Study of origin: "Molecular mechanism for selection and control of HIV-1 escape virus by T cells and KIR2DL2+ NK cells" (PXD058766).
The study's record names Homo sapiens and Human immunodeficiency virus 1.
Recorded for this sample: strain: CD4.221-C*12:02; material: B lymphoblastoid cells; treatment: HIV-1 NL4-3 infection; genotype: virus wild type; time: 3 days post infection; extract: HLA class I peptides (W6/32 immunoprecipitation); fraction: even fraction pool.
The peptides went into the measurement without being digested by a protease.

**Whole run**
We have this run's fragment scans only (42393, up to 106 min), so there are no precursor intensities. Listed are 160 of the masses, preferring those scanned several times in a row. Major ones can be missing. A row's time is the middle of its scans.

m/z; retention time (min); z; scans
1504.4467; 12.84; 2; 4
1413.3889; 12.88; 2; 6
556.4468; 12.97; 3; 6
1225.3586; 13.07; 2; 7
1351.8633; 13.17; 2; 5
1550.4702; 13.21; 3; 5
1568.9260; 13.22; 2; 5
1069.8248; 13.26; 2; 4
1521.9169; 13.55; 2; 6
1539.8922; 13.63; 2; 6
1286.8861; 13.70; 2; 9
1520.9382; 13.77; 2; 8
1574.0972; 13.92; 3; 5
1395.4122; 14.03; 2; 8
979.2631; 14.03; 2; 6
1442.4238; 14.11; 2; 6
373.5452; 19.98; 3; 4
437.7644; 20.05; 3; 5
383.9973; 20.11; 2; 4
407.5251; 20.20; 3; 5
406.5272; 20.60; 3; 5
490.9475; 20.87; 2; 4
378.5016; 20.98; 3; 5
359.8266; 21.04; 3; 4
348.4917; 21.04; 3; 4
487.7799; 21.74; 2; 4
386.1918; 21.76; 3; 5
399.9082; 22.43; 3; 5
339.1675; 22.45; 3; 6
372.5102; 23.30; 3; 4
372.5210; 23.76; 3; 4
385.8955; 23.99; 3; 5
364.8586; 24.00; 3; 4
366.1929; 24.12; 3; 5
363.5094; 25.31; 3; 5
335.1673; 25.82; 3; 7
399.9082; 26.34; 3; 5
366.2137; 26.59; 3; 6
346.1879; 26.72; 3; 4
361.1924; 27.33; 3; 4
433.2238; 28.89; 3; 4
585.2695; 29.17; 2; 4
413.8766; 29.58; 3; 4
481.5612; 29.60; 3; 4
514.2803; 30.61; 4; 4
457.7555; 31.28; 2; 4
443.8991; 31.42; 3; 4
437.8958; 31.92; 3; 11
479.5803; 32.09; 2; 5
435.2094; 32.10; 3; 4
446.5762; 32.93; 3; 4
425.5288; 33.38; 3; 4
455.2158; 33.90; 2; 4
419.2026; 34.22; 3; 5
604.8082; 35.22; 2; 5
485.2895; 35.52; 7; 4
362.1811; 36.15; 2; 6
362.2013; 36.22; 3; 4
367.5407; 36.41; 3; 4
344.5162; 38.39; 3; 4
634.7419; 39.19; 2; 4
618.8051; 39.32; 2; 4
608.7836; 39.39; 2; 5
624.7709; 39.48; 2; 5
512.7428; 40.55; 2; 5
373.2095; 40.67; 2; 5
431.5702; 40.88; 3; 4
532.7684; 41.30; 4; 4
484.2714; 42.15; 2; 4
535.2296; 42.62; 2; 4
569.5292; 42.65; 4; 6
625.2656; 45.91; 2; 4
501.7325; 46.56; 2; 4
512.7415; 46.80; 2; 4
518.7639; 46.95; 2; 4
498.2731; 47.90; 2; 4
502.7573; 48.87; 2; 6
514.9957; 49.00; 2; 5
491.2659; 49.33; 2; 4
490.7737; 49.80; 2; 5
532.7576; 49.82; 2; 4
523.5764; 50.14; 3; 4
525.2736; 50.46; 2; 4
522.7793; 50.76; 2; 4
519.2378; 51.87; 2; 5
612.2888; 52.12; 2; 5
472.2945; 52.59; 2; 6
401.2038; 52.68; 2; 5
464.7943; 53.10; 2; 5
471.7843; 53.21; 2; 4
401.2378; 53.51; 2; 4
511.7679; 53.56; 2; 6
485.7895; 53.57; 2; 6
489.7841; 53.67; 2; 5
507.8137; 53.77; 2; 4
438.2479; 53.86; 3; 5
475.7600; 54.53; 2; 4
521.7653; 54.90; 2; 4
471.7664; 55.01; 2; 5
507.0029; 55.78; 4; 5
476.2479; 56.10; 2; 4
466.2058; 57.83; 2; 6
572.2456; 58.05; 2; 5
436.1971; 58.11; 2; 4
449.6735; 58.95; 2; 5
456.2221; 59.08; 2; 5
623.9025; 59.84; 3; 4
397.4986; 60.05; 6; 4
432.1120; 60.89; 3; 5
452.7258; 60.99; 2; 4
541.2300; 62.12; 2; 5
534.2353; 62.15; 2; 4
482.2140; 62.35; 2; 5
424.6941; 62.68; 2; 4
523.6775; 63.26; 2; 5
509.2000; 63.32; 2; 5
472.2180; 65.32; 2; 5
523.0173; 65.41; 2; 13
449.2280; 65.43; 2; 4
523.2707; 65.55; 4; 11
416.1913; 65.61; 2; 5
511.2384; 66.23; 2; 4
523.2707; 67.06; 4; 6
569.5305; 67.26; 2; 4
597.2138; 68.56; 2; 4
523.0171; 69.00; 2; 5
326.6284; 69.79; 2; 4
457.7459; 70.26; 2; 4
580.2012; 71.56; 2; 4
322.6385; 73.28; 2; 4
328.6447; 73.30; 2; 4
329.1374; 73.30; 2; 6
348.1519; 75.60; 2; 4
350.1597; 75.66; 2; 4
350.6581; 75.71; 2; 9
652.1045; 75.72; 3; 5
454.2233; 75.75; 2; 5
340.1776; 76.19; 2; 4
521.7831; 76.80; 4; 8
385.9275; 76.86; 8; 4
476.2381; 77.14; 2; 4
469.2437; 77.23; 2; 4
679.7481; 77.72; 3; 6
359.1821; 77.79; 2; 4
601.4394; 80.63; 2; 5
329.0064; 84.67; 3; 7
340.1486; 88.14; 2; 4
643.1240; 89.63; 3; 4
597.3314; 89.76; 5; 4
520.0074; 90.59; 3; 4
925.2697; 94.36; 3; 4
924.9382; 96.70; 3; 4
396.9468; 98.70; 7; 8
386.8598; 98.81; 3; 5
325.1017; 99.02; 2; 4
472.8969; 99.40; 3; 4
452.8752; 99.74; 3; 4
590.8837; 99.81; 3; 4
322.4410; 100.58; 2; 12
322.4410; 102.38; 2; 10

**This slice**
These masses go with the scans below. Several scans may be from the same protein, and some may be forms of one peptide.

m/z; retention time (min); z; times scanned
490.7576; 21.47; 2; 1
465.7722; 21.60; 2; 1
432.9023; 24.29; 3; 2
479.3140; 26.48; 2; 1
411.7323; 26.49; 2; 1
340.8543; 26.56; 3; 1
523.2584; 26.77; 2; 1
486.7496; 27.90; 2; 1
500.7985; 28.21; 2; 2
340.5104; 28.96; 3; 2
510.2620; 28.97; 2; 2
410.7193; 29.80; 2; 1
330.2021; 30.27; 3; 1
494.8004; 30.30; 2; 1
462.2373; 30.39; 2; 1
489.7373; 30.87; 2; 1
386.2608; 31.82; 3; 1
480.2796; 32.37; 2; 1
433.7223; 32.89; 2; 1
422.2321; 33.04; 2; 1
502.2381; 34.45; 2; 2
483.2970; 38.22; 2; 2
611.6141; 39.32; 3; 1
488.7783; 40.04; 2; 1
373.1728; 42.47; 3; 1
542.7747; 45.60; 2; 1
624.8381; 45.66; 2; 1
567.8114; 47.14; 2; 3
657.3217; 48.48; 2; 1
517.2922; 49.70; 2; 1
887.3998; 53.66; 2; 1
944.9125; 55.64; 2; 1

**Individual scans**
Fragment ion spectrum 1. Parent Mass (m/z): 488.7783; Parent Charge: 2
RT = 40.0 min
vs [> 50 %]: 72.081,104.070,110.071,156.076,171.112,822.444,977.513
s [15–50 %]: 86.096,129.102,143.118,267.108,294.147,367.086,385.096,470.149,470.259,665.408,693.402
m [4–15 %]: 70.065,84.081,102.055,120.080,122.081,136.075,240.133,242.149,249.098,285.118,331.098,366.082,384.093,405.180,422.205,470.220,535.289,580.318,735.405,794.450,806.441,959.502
Fragment matches: Imm-V 72.081; Imm-K-NH3 84.081; Imm-L/I 86.096; y1-CH4SO 102.055; a2 143.118; b2 171.112; b3 242.149; y2 294.147; y3-NH3 405.180; y3 422.205; y4 535.289; y6 735.405; y7 806.441
Peptide: VAASLIQKM[Oxidation]
Assignment confidence: confident, 99%

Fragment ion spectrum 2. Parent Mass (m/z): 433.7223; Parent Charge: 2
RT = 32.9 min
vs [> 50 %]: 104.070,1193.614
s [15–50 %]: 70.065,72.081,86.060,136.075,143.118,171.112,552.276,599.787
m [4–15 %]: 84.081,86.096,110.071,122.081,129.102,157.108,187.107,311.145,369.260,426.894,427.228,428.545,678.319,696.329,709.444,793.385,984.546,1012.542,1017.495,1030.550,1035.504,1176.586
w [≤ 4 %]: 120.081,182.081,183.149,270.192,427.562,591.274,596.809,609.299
Fragment matches: Imm-P 70.065; Imm-V 72.081; Imm-L/I 86.096; Imm-H 110.071; a2 143.118; b2 171.112; y5 552.276; y6 609.299; y7-H2O 678.319; y7 696.329
Peptide: VASGPGLEH
Assignment confidence: likely, 70%
Other candidates: another sequence or form, unlikely, 30%

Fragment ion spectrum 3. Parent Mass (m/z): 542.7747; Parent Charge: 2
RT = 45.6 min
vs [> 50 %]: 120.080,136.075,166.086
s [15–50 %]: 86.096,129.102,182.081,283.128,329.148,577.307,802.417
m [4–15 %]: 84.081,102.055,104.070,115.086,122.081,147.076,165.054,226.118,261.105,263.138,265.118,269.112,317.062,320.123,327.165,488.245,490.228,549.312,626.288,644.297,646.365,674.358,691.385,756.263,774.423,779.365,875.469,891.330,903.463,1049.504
Fragment matches: Imm-L/I 86.096; Imm-Y 136.075; y1 182.081; internal-PQ 226.118; y2-H2O 265.118; y2 283.128; internal-PQT 327.165; y4-H2O 490.228; a5 549.312; b5 577.307; a6 646.365; b6 674.358; a7 774.423; b7 802.417; a8 875.469; b8 903.463
Peptide: SGRYLPQTY
Assignment confidence: confident, 99%

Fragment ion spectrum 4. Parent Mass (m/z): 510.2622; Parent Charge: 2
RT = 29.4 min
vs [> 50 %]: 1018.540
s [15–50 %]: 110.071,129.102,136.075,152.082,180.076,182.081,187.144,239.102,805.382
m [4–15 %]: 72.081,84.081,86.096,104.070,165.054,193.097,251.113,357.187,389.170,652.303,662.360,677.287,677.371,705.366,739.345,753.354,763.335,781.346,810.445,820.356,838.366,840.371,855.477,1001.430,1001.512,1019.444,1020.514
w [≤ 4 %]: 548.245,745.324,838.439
Fragment matches: Imm-K-NH3 84.081; Imm-L/I 86.096; Imm-H 110.071; Imm-Y 136.075; y1 182.081; a2 187.144; y5 548.245; y6 677.287; y7 805.382; a8 810.445; b8 838.439
Peptide: TLKEAGTHY
Assignment confidence: confident, 99%

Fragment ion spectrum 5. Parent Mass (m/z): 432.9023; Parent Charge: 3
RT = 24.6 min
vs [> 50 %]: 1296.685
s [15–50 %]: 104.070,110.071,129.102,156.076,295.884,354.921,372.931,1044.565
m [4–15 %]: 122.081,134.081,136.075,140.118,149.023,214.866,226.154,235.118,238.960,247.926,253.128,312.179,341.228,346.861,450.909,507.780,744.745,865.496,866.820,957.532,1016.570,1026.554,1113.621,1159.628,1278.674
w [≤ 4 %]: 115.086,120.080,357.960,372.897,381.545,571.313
Fragment matches: Imm-H 110.071; y1 156.076; y2-H2O 235.118; y2 253.128; b3 341.228; b10 2+ 571.313; b8 957.532; a9 1016.570; b9-H2O 1026.554; b9 1044.565; prec 1296.685
Peptide: RAIPPERHSPH
Assignment confidence: probable, 90%

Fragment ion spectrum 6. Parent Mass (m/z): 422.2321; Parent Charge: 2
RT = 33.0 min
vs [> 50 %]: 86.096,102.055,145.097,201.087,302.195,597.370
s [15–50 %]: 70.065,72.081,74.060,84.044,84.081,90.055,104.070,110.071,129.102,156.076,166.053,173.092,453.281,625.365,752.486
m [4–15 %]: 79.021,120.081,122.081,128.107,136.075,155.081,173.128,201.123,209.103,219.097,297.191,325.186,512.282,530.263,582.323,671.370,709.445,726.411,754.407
Fragment matches: Imm-P 70.065; a1 74.060; Imm-E-H2O 84.044; Imm-K-NH3 84.081; Imm-L/I 86.096; y1 90.055; Imm-E 102.055; a2 145.097; b2-H2O 155.081; b2 173.092; y2-H2O 201.087; y2 219.097; internal-GPGL 325.186; b6 512.282; a7 597.370; b7 625.365; y7 671.370; a8 726.411; b8 754.407
Peptide: TAKGPGLEA
Assignment confidence: confident, 98%

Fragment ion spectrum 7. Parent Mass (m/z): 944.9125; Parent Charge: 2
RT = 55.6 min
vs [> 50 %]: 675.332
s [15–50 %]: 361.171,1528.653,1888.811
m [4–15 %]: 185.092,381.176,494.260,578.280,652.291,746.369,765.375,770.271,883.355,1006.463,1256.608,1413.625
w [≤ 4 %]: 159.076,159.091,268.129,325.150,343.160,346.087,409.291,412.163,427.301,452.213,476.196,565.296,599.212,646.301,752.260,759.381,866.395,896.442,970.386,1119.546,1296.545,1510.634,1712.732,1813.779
Fragment matches: y2-H2O 159.076; Imm-W 159.091; y4-H2O 343.160; b3 346.087; y4 361.171; y5 476.196; b6-H2O 752.260; b6 770.271; b7 883.355; b8 970.386; y10 1006.463; y11 1119.546; y12 1256.608; b11-H2O 1296.545; b12 1413.625; b13-H2O 1510.634; b13 1528.653; b15 1712.732; b16 1813.779; prec 1888.811
Peptide: DDDWTHLSSKEVDPSTG
Assignment confidence: confident, 99%

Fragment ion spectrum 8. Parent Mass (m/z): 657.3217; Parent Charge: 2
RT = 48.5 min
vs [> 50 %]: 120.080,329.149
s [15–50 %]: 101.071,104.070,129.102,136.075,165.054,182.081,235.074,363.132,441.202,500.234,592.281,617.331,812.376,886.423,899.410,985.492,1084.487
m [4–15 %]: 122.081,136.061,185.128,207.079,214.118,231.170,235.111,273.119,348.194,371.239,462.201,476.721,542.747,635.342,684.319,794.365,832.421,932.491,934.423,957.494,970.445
Fragment matches: Imm-Q 101.071; Imm-F 120.080; Imm-Y 136.075; y1 182.081; b2 185.128; y2 329.149; b8 886.423; a9 957.494; b9 985.492
Peptide: IAKNSQEDVFY
Assignment confidence: probable, 90%

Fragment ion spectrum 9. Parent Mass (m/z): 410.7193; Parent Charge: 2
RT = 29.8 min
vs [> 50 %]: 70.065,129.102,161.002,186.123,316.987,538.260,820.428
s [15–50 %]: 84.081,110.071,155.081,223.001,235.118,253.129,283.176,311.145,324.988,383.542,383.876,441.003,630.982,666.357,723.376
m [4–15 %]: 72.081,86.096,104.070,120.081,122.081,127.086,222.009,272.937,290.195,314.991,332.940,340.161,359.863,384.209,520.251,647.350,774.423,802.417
Fragment matches: Imm-P 70.065; Imm-K-NH3 84.081; Imm-H 110.071; a2 127.086; b2 155.081; y2-H2O 235.118; y2 253.129; b3 283.176; y3 340.161; y5-H2O 520.251; y5 538.260; b7-H2O 647.350; y6 666.357; y7 723.376; prec 820.428
Peptide: PGKPTSPH
Assignment confidence: confident, 99%

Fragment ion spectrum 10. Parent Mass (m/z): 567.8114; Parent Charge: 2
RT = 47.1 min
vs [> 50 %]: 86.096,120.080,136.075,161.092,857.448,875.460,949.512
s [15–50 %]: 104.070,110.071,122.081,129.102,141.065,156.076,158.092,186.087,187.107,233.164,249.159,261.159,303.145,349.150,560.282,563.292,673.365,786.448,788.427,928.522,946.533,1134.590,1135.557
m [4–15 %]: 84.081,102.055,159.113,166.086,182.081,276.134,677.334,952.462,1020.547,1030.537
Fragment matches: Imm-K-NH3 84.081; Imm-L/I 86.096; Imm-E 102.055; Imm-F 120.080; y2 161.092; a2 233.164; b2 261.159; b7 788.427; b8-H2O 857.448; b8 875.460
Peptide: FLKNVGESVAA
Assignment confidence: probable, 85%
Other candidates: another sequence or form, unlikely, 15%

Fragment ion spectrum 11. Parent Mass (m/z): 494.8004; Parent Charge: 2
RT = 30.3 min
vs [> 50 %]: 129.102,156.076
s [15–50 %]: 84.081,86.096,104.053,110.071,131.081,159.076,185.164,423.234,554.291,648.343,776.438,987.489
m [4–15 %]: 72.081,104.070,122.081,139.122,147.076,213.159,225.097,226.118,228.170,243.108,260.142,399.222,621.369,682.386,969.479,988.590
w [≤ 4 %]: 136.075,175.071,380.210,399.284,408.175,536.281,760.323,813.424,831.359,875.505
Fragment matches: Imm-V 72.081; Imm-K-NH3 84.081; Imm-L/I 86.096; Imm-H 110.071; y1 156.076; a2 185.164; b2 213.159; y7-NH3 2+ 380.210; y4 423.234; y6 648.343; y7 776.438; y8 875.505; prec 988.590
Peptide: IVKPQPAVH
Assignment confidence: confident, 99%

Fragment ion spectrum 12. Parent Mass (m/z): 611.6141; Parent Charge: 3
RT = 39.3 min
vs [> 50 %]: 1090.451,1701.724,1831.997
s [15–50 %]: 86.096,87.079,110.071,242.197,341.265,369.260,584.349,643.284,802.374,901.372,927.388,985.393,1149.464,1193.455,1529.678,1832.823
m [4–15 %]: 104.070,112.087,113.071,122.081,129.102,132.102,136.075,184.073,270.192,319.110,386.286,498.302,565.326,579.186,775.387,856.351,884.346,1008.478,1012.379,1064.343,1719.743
Fragment matches: Imm-L/I 86.096; Imm-H 110.071; Imm-R-NH3 112.087; y1 132.102; Imm-Y 136.075; b13 1529.678; b15 1701.724; prec 1832.823
Peptide: RPGGFQAHYRDEDGDL
Assignment confidence: possible, 60%
Other candidates: another sequence or form, possible, 40%

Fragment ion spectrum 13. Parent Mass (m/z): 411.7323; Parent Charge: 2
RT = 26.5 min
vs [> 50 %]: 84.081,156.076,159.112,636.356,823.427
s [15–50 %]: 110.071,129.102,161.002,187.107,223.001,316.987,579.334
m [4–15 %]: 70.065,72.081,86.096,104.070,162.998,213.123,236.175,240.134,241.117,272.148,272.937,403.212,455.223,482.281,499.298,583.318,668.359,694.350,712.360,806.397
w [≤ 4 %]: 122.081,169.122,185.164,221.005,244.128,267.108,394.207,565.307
Fragment matches: Imm-P 70.065; Imm-V 72.081; Imm-H 110.071; y1 156.076; a2 159.112; b2 187.107; b3 244.128; b5-H2O 394.207; y4 482.281; y5 579.334; y6 636.356
Peptide: SVGPARVH
Assignment confidence: probable, 95%

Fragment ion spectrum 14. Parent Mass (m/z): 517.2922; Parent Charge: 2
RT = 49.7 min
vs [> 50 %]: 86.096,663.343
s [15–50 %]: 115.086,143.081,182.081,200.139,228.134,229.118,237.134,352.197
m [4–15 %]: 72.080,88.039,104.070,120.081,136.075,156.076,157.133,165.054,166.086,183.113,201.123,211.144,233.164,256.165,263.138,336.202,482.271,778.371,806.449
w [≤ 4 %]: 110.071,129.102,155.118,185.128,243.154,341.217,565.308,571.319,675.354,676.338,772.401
Fragment matches: Imm-V 72.080; Imm-L/I 86.096; Imm-H 110.071; y1 156.076; a2 200.139; b2 228.134; y2-H2O 237.134; b3 341.217; y3 352.197; y5 565.308; y6-NH3 676.338; y7 806.449
Peptide: NIIQNVPVH
Assignment confidence: confident, 99%

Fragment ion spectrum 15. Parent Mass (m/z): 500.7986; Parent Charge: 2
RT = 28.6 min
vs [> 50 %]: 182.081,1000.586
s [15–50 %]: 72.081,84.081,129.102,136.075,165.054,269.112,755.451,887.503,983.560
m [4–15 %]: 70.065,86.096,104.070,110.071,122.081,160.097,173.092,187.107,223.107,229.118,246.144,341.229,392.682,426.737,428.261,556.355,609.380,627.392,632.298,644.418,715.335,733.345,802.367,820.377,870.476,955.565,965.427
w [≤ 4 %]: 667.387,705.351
Fragment matches: Imm-K-NH3 84.081; Imm-L/I 86.096; y2-NH3 229.118; y2 246.144; b3 341.229; b8-NH3 2+ 426.737; b4 428.261; b5 556.355; b6-H2O 609.380; b6 627.392; b7 755.451; prec 1000.586
Peptide: RAISKAQNL
Assignment confidence: probable, 85%
Other candidates: another sequence or form, unlikely, 15%

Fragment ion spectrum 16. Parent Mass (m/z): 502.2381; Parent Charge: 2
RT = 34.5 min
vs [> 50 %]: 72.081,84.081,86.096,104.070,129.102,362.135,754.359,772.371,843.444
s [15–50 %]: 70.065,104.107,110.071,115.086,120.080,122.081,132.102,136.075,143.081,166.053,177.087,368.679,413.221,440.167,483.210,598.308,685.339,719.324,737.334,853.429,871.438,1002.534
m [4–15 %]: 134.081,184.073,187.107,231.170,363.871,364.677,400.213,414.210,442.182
Fragment matches: Imm-P 70.065; Imm-L/I 86.096; Imm-H 110.071; a2 115.086; Imm-Y 136.075; b2 143.081; y1 166.053
Peptide: AAYGHQPIM[Oxidation]
Assignment confidence: possible, 40%
Other candidates: another sequence or form, possible, 60%

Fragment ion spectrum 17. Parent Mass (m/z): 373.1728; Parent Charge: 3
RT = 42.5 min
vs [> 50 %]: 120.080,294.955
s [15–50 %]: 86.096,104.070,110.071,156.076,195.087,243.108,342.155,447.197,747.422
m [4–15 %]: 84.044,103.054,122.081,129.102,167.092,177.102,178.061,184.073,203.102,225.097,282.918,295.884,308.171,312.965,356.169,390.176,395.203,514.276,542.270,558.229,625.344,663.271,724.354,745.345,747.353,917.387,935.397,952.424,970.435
Fragment matches: Imm-E-H2O 84.044; Imm-L/I 86.096; Imm-H 110.071; Imm-F 120.080; y1 156.076; internal-GH-CO 167.092; a2 177.102; internal-GH 195.087; y2-H2O 225.097; y2 243.108; internal-GHL 308.171; b3 342.155; y3 390.176; internal-GHLS 395.203; y4 447.197; a5 514.276; b5 542.270; y5-H2O 558.229; y6 663.271; y9-H2O 952.424; y9 970.435
Peptide: FGHLSEGFSH
Assignment confidence: confident, 99%

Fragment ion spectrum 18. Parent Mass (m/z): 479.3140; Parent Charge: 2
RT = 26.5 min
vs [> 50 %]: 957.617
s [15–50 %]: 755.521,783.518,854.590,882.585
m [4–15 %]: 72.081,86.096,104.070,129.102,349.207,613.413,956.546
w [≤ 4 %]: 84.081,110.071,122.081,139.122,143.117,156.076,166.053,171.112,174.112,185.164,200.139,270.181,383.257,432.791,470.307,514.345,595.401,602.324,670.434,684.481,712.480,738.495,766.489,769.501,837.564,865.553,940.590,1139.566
Fragment matches: Imm-V 72.081; Imm-K-NH3 84.081; Imm-L/I 86.096; y3-H2O 270.181; b7-H2O 2+ 383.257; b8-H2O 2+ 432.791; prec-H2O 2+ 470.307; b4 514.345; b5-H2O 595.401; b5 613.413; b6 670.434; a7 755.521; b7-NH3 766.489; b7 783.518; a8 854.590; b8-NH3 865.553; b8 882.585; prec 957.617
Peptide: RTKKVGIVG
Assignment confidence: confident, 99%

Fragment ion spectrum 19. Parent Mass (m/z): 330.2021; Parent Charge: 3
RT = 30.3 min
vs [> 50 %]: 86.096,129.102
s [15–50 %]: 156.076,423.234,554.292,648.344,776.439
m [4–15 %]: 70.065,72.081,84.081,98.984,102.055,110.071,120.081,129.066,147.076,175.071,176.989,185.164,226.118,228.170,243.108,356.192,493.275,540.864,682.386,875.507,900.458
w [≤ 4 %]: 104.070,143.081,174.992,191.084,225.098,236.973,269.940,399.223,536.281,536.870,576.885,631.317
The same neutral mass as scan 11, at another charge and at about the same time. Recurring here: scan 11's y1, y4, y6, y7 and y8.
Fragment matches: Imm-P 70.065; Imm-V 72.081; Imm-K-NH3 84.081; Imm-L/I 86.096; Imm-H 110.071; y1 156.076; a2 185.164; internal-PQ 226.118; internal-VK 228.170; y4 423.234; internal-PQPAV 493.275; y6-NH3 631.317; y6 648.344; y7 776.439; y8 875.507
Peptide: IVKPQPAVH
Assignment confidence: confident, 99%

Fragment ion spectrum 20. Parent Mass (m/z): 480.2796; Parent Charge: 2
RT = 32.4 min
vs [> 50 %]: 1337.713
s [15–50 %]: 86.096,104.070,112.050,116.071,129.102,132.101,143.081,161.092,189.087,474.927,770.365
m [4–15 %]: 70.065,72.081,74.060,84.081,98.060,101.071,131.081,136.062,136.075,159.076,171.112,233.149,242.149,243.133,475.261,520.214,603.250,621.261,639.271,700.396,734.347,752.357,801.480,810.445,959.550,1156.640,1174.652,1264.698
Fragment matches: Imm-V 72.081; Imm-K-NH3 84.081; Imm-L/I 86.096; Imm-Q 101.071; a2 131.081; y1 132.101; b2 159.076; y2-H2O 242.149; y2-NH3 243.133; b7 700.396; y7 801.480; b8-H2O 810.445; prec 959.550
Peptide: SAKDVAKQL
Assignment confidence: probable, 90%

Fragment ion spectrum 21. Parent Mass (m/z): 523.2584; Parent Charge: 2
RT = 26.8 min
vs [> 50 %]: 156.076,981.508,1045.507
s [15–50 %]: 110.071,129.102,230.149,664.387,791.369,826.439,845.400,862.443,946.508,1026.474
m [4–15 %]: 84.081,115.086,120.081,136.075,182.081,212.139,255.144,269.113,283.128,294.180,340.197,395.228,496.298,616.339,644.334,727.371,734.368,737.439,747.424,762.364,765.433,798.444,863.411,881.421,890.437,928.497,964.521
Fragment matches: Imm-H 110.071; y1 156.076; y2 255.144; a6 616.339; b6 644.334; b7-CH4SO 727.371; b7 791.369; b8-CH4SO 826.439; a8 862.443; b8 890.437; prec 1045.507
Peptide: RASETVM[Oxidation]VH
Assignment confidence: probable, 90%

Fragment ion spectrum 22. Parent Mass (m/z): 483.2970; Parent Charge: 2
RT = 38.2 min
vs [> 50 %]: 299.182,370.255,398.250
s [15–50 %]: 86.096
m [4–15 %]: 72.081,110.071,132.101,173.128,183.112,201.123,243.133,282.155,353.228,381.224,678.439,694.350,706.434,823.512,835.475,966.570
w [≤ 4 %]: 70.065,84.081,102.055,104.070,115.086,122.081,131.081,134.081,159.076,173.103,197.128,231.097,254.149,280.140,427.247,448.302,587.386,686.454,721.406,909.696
Fragment matches: Imm-V 72.081; Imm-L/I 86.096; Imm-H 110.071; a2 115.086; y1 132.101; b3 280.140; y5 587.386; y6 686.454; b7 721.406; y7 823.512
Peptide: AAHVSRVIL
Assignment confidence: confident, 99%

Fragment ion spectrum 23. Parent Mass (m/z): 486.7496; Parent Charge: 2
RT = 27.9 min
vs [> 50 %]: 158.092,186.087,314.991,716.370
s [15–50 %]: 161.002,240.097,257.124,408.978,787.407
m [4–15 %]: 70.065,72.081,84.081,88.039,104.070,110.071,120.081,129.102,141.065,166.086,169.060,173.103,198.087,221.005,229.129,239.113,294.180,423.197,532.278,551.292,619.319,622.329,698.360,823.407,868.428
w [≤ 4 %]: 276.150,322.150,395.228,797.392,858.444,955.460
Fragment matches: Imm-P 70.065; Imm-K-NH3 84.081; Imm-H 110.071; Imm-F 120.081; a2 158.092; y1 166.086; b2-NH3 169.060; b2 186.087; a3 229.129; b3-H2O 239.113; b3-NH3 240.097; b3 257.124; y2 294.180; internal-PSH 322.150; y3 395.228; b5-H2O 423.197; internal-PSHTK 551.292; y5 619.319; y6-H2O 698.360; y6 716.370; y7 787.407; y8 858.444
Peptide: NAAPSHTKF
Assignment confidence: confident, 99%

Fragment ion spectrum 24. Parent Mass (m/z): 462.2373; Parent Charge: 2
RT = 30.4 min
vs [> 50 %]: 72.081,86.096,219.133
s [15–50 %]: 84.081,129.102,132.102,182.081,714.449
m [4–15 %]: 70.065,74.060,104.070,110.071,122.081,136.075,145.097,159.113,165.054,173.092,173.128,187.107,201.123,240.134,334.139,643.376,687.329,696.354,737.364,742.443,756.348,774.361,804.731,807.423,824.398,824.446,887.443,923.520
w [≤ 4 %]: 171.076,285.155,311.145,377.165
Fragment matches: Imm-V 72.081; Imm-T 74.060; Imm-K-NH3 84.081; Imm-L/I 86.096; y1 132.102; a2 159.113; b2 187.107; y2-H2O 201.123; y2 219.133; b7-H2O 687.329; y7 737.364; b8-H2O 774.361; y8 824.398
Peptide: VSKDSSTSL
Assignment confidence: confident, 99%

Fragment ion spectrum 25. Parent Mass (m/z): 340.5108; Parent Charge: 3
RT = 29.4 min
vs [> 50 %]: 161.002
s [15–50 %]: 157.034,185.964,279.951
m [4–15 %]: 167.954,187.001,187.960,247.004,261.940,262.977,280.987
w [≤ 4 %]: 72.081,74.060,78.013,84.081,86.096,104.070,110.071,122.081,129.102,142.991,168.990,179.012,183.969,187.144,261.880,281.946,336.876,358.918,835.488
Fragment matches: a1 74.060; Imm-K-NH3 84.081; Imm-L/I 86.096; Imm-H 110.071; a2 187.144
Peptide: TLKEAGTHY
Assignment confidence: possible, 60%
Other candidates: another sequence or form, possible, 40%

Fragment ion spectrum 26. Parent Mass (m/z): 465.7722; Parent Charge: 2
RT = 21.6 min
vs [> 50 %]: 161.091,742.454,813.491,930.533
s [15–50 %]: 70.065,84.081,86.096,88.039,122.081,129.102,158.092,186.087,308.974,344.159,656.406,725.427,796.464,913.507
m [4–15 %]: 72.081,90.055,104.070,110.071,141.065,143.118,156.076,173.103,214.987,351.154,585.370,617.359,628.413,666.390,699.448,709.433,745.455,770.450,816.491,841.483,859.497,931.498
Fragment matches: Imm-K-NH3 84.081; Imm-L/I 86.096; y1 90.055; a2 158.092; y2 161.091; b2 186.087; y7 617.359; a8 742.454; y8 745.455; b8 770.450; a9 813.491; y9 816.491; b9 841.483; prec 930.533
Peptide: NAKKGTGIAA
Assignment confidence: confident, 99%

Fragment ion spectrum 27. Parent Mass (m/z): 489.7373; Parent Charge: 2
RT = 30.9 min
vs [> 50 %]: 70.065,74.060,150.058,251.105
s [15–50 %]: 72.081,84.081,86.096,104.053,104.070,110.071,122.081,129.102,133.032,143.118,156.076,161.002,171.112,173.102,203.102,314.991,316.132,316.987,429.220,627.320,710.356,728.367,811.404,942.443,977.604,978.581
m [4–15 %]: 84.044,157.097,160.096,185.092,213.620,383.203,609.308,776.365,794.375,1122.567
Fragment matches: Imm-P 70.065; Imm-T 74.060; Imm-M 104.053; y1 150.058; y2 251.105; b4 429.220; b6-H2O 609.308; b6 627.320; b7-H2O 710.356; b7 728.367; b8-H2O 811.404
Peptide: NSRAPTTTM
Assignment confidence: confident, 99%

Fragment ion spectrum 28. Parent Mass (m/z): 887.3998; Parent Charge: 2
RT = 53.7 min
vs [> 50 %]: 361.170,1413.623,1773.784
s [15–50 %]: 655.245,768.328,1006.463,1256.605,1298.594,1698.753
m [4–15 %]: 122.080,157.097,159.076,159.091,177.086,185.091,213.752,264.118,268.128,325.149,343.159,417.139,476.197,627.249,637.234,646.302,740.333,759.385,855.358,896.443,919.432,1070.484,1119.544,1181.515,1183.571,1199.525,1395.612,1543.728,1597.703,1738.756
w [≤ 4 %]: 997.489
Against scan 7, the neutral mass is about 115.03 Da lighter. The peaks in common include scan 7's y4, y5, y10, y11 and y12. Shifted by that mass: that scan's b6 to 655.245 (b5 here), b7 to 768.328 (b6 here), b8 to 855.358 (b7 here), b12 to 1298.594 (b11 here), b13 to 1413.623 (b12 here).
Fragment matches: internal-PS-CO 157.097; y2-H2O 159.076; Imm-W 159.091; y2 177.086; internal-PS 185.091; y3 264.118; y4-H2O 343.159; y4 361.170; b3 417.139; y5 476.197; a5 627.249; b5-H2O 637.234; b5 655.245; a6 740.333; b6 768.328; b7 855.358; y9 919.432; y10 1006.463; b9 1070.484; y11 1119.544; b10-H2O 1181.515; b10 1199.525; y12 1256.605; b11 1298.594; b12-H2O 1395.612; b12 1413.623; y14 1543.728; b14 1597.703; b15 1698.753; prec 1773.784
Peptide: DDWTHLSSKEVDPSTG
Assignment confidence: confident, 99%

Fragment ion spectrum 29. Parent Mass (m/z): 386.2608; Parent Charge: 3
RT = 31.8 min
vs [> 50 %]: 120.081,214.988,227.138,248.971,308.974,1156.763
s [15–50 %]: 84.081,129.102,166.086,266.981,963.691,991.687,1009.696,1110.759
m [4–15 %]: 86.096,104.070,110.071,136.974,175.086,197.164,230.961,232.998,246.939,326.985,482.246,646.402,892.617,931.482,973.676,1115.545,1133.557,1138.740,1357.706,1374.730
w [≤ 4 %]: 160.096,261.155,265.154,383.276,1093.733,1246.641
Fragment matches: Imm-K-NH3 84.081; Imm-L/I 86.096; Imm-F 120.081; y1 166.086; y2 265.154; b3 383.276; y5 646.402; b7 892.617; a8 963.691; b8-H2O 973.676; b8 991.687; prec 1156.763
Peptide: RIIKPRKVF
Assignment confidence: confident, 99%

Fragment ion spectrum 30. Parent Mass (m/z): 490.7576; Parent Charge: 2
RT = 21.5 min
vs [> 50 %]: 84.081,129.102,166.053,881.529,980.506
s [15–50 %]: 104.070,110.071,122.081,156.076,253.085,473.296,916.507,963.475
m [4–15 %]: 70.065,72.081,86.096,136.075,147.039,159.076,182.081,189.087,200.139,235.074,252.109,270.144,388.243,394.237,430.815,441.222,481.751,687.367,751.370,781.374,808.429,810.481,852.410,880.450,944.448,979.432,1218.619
Fragment matches: Imm-K-NH3 84.081; Imm-L/I 86.096; y1 166.053; b2 200.139; b3-NH3 270.144; prec-H2O 2+ 481.751; y7 781.374; y8 852.410; prec 980.506
Peptide: KASDKATIM[Oxidation]
Assignment confidence: probable, 90%

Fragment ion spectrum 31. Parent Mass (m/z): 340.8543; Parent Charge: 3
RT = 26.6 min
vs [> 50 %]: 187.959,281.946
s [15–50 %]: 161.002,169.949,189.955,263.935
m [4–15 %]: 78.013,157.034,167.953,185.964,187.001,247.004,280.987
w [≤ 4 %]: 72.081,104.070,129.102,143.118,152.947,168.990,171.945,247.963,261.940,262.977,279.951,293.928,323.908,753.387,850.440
Fragment matches: Imm-V 72.081; a2 143.118; y6 753.387; y7 850.440
Peptide: VAPSKAREY
Assignment confidence: probable, 90%

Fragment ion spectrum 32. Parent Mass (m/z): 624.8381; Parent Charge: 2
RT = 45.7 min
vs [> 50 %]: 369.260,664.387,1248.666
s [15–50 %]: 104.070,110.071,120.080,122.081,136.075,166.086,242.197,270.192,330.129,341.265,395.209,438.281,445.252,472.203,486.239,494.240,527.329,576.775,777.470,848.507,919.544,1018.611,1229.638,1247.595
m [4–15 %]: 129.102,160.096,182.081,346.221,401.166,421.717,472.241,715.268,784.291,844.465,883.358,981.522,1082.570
Fragment matches: Imm-H 110.071; b3 330.129; b4 401.166; b5 472.203; y5 527.329; y6 664.387; y7 777.470; y8 848.507; y9 919.544; y10 1018.611; prec 1248.666
Peptide: DDVAALHGPVVR
Assignment confidence: confident, 99%

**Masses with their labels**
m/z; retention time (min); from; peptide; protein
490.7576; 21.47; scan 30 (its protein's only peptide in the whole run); KASDKATIM[Oxidation]; RECQL5 (rests on one peptide)
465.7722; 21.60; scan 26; NAKKGTGIAA; MRPS11
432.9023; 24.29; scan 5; RAIPPERHSPH; NCOR2
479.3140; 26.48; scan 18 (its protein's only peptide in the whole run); RTKKVGIVG; RPL37A (rests on one peptide)
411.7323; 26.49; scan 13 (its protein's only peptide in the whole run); SVGPARVH; GHDC (rests on one peptide)
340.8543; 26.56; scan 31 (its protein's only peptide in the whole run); VAPSKAREY; MICOS13 (rests on one peptide)
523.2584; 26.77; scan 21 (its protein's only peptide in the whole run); RASETVM[Oxidation]VH; SUSD6 (rests on one peptide)
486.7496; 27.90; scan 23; NAAPSHTKF; MRPS11
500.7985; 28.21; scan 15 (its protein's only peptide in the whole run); RAISKAQNL; WDFY4 (rests on one peptide)
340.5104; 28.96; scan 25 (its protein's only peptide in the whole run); TLKEAGTHY (uncertain); ZNF335, if the peptide is right (rests on one peptide)
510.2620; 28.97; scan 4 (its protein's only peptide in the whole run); TLKEAGTHY; ZNF335 (rests on one peptide)
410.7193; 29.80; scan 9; PGKPTSPH; SMIM14
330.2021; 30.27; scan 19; IVKPQPAVH; XRN1
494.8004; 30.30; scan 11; IVKPQPAVH; XRN1
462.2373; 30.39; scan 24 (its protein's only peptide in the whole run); VSKDSSTSL; CMAS (rests on one peptide)
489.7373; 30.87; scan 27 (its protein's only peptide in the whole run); NSRAPTTTM; CEP290 (rests on one peptide)
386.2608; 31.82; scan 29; RIIKPRKVF; XRN1
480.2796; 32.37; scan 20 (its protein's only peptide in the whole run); SAKDVAKQL; SEC61A1 (or a close relative) (rests on one peptide)
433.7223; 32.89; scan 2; VASGPGLEH (uncertain); FLNB, if the peptide is right
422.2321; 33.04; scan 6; TAKGPGLEA; FLNB
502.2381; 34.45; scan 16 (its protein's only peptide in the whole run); AAYGHQPIM[Oxidation] (only a guess); CPEB3, if the peptide is right (rests on one peptide)
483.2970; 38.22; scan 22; AAHVSRVIL; POLD2
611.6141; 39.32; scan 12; RPGGFQAHYRDEDGDL (uncertain); SQSTM1, if the peptide is right
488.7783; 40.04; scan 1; VAASLIQKM[Oxidation]; PLK1
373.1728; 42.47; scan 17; FGHLSEGFSH; SQSTM1
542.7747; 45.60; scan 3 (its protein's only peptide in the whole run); SGRYLPQTY; ITM2A (rests on one peptide)
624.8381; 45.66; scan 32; DDVAALHGPVVR; IL4I1
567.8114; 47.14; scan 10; FLKNVGESVAA; SQSTM1
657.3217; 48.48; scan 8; IAKNSQEDVFY; XRN1
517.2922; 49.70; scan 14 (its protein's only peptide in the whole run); NIIQNVPVH; FRYL (rests on one peptide)
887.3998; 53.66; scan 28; DDWTHLSSKEVDPSTG; SQSTM1
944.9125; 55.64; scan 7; DDDWTHLSSKEVDPSTG; SQSTM1

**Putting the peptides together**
- Scans 7, 10, 17 and 28: 4 peptides of Sequestosome-1 (SQSTM1, Q13501). These scans cover residues 172-181, 236-246 and 335-351 of its 440 residues. Scan 12 may belong here too.
- Scans 8, 11, 19 and 29: 3 peptides of 5'-3' exoribonuclease 1 (XRN1, Q8IZH2). These scans cover residues 73-81, 1001-1011 and 1188-1196 of its 1706 residues.
- Scans 23 and 26: 2 peptides of Small ribosomal subunit protein uS11m (MRPS11, P82912). These scans cover residues 52-60 and 119-128 of its 194 residues.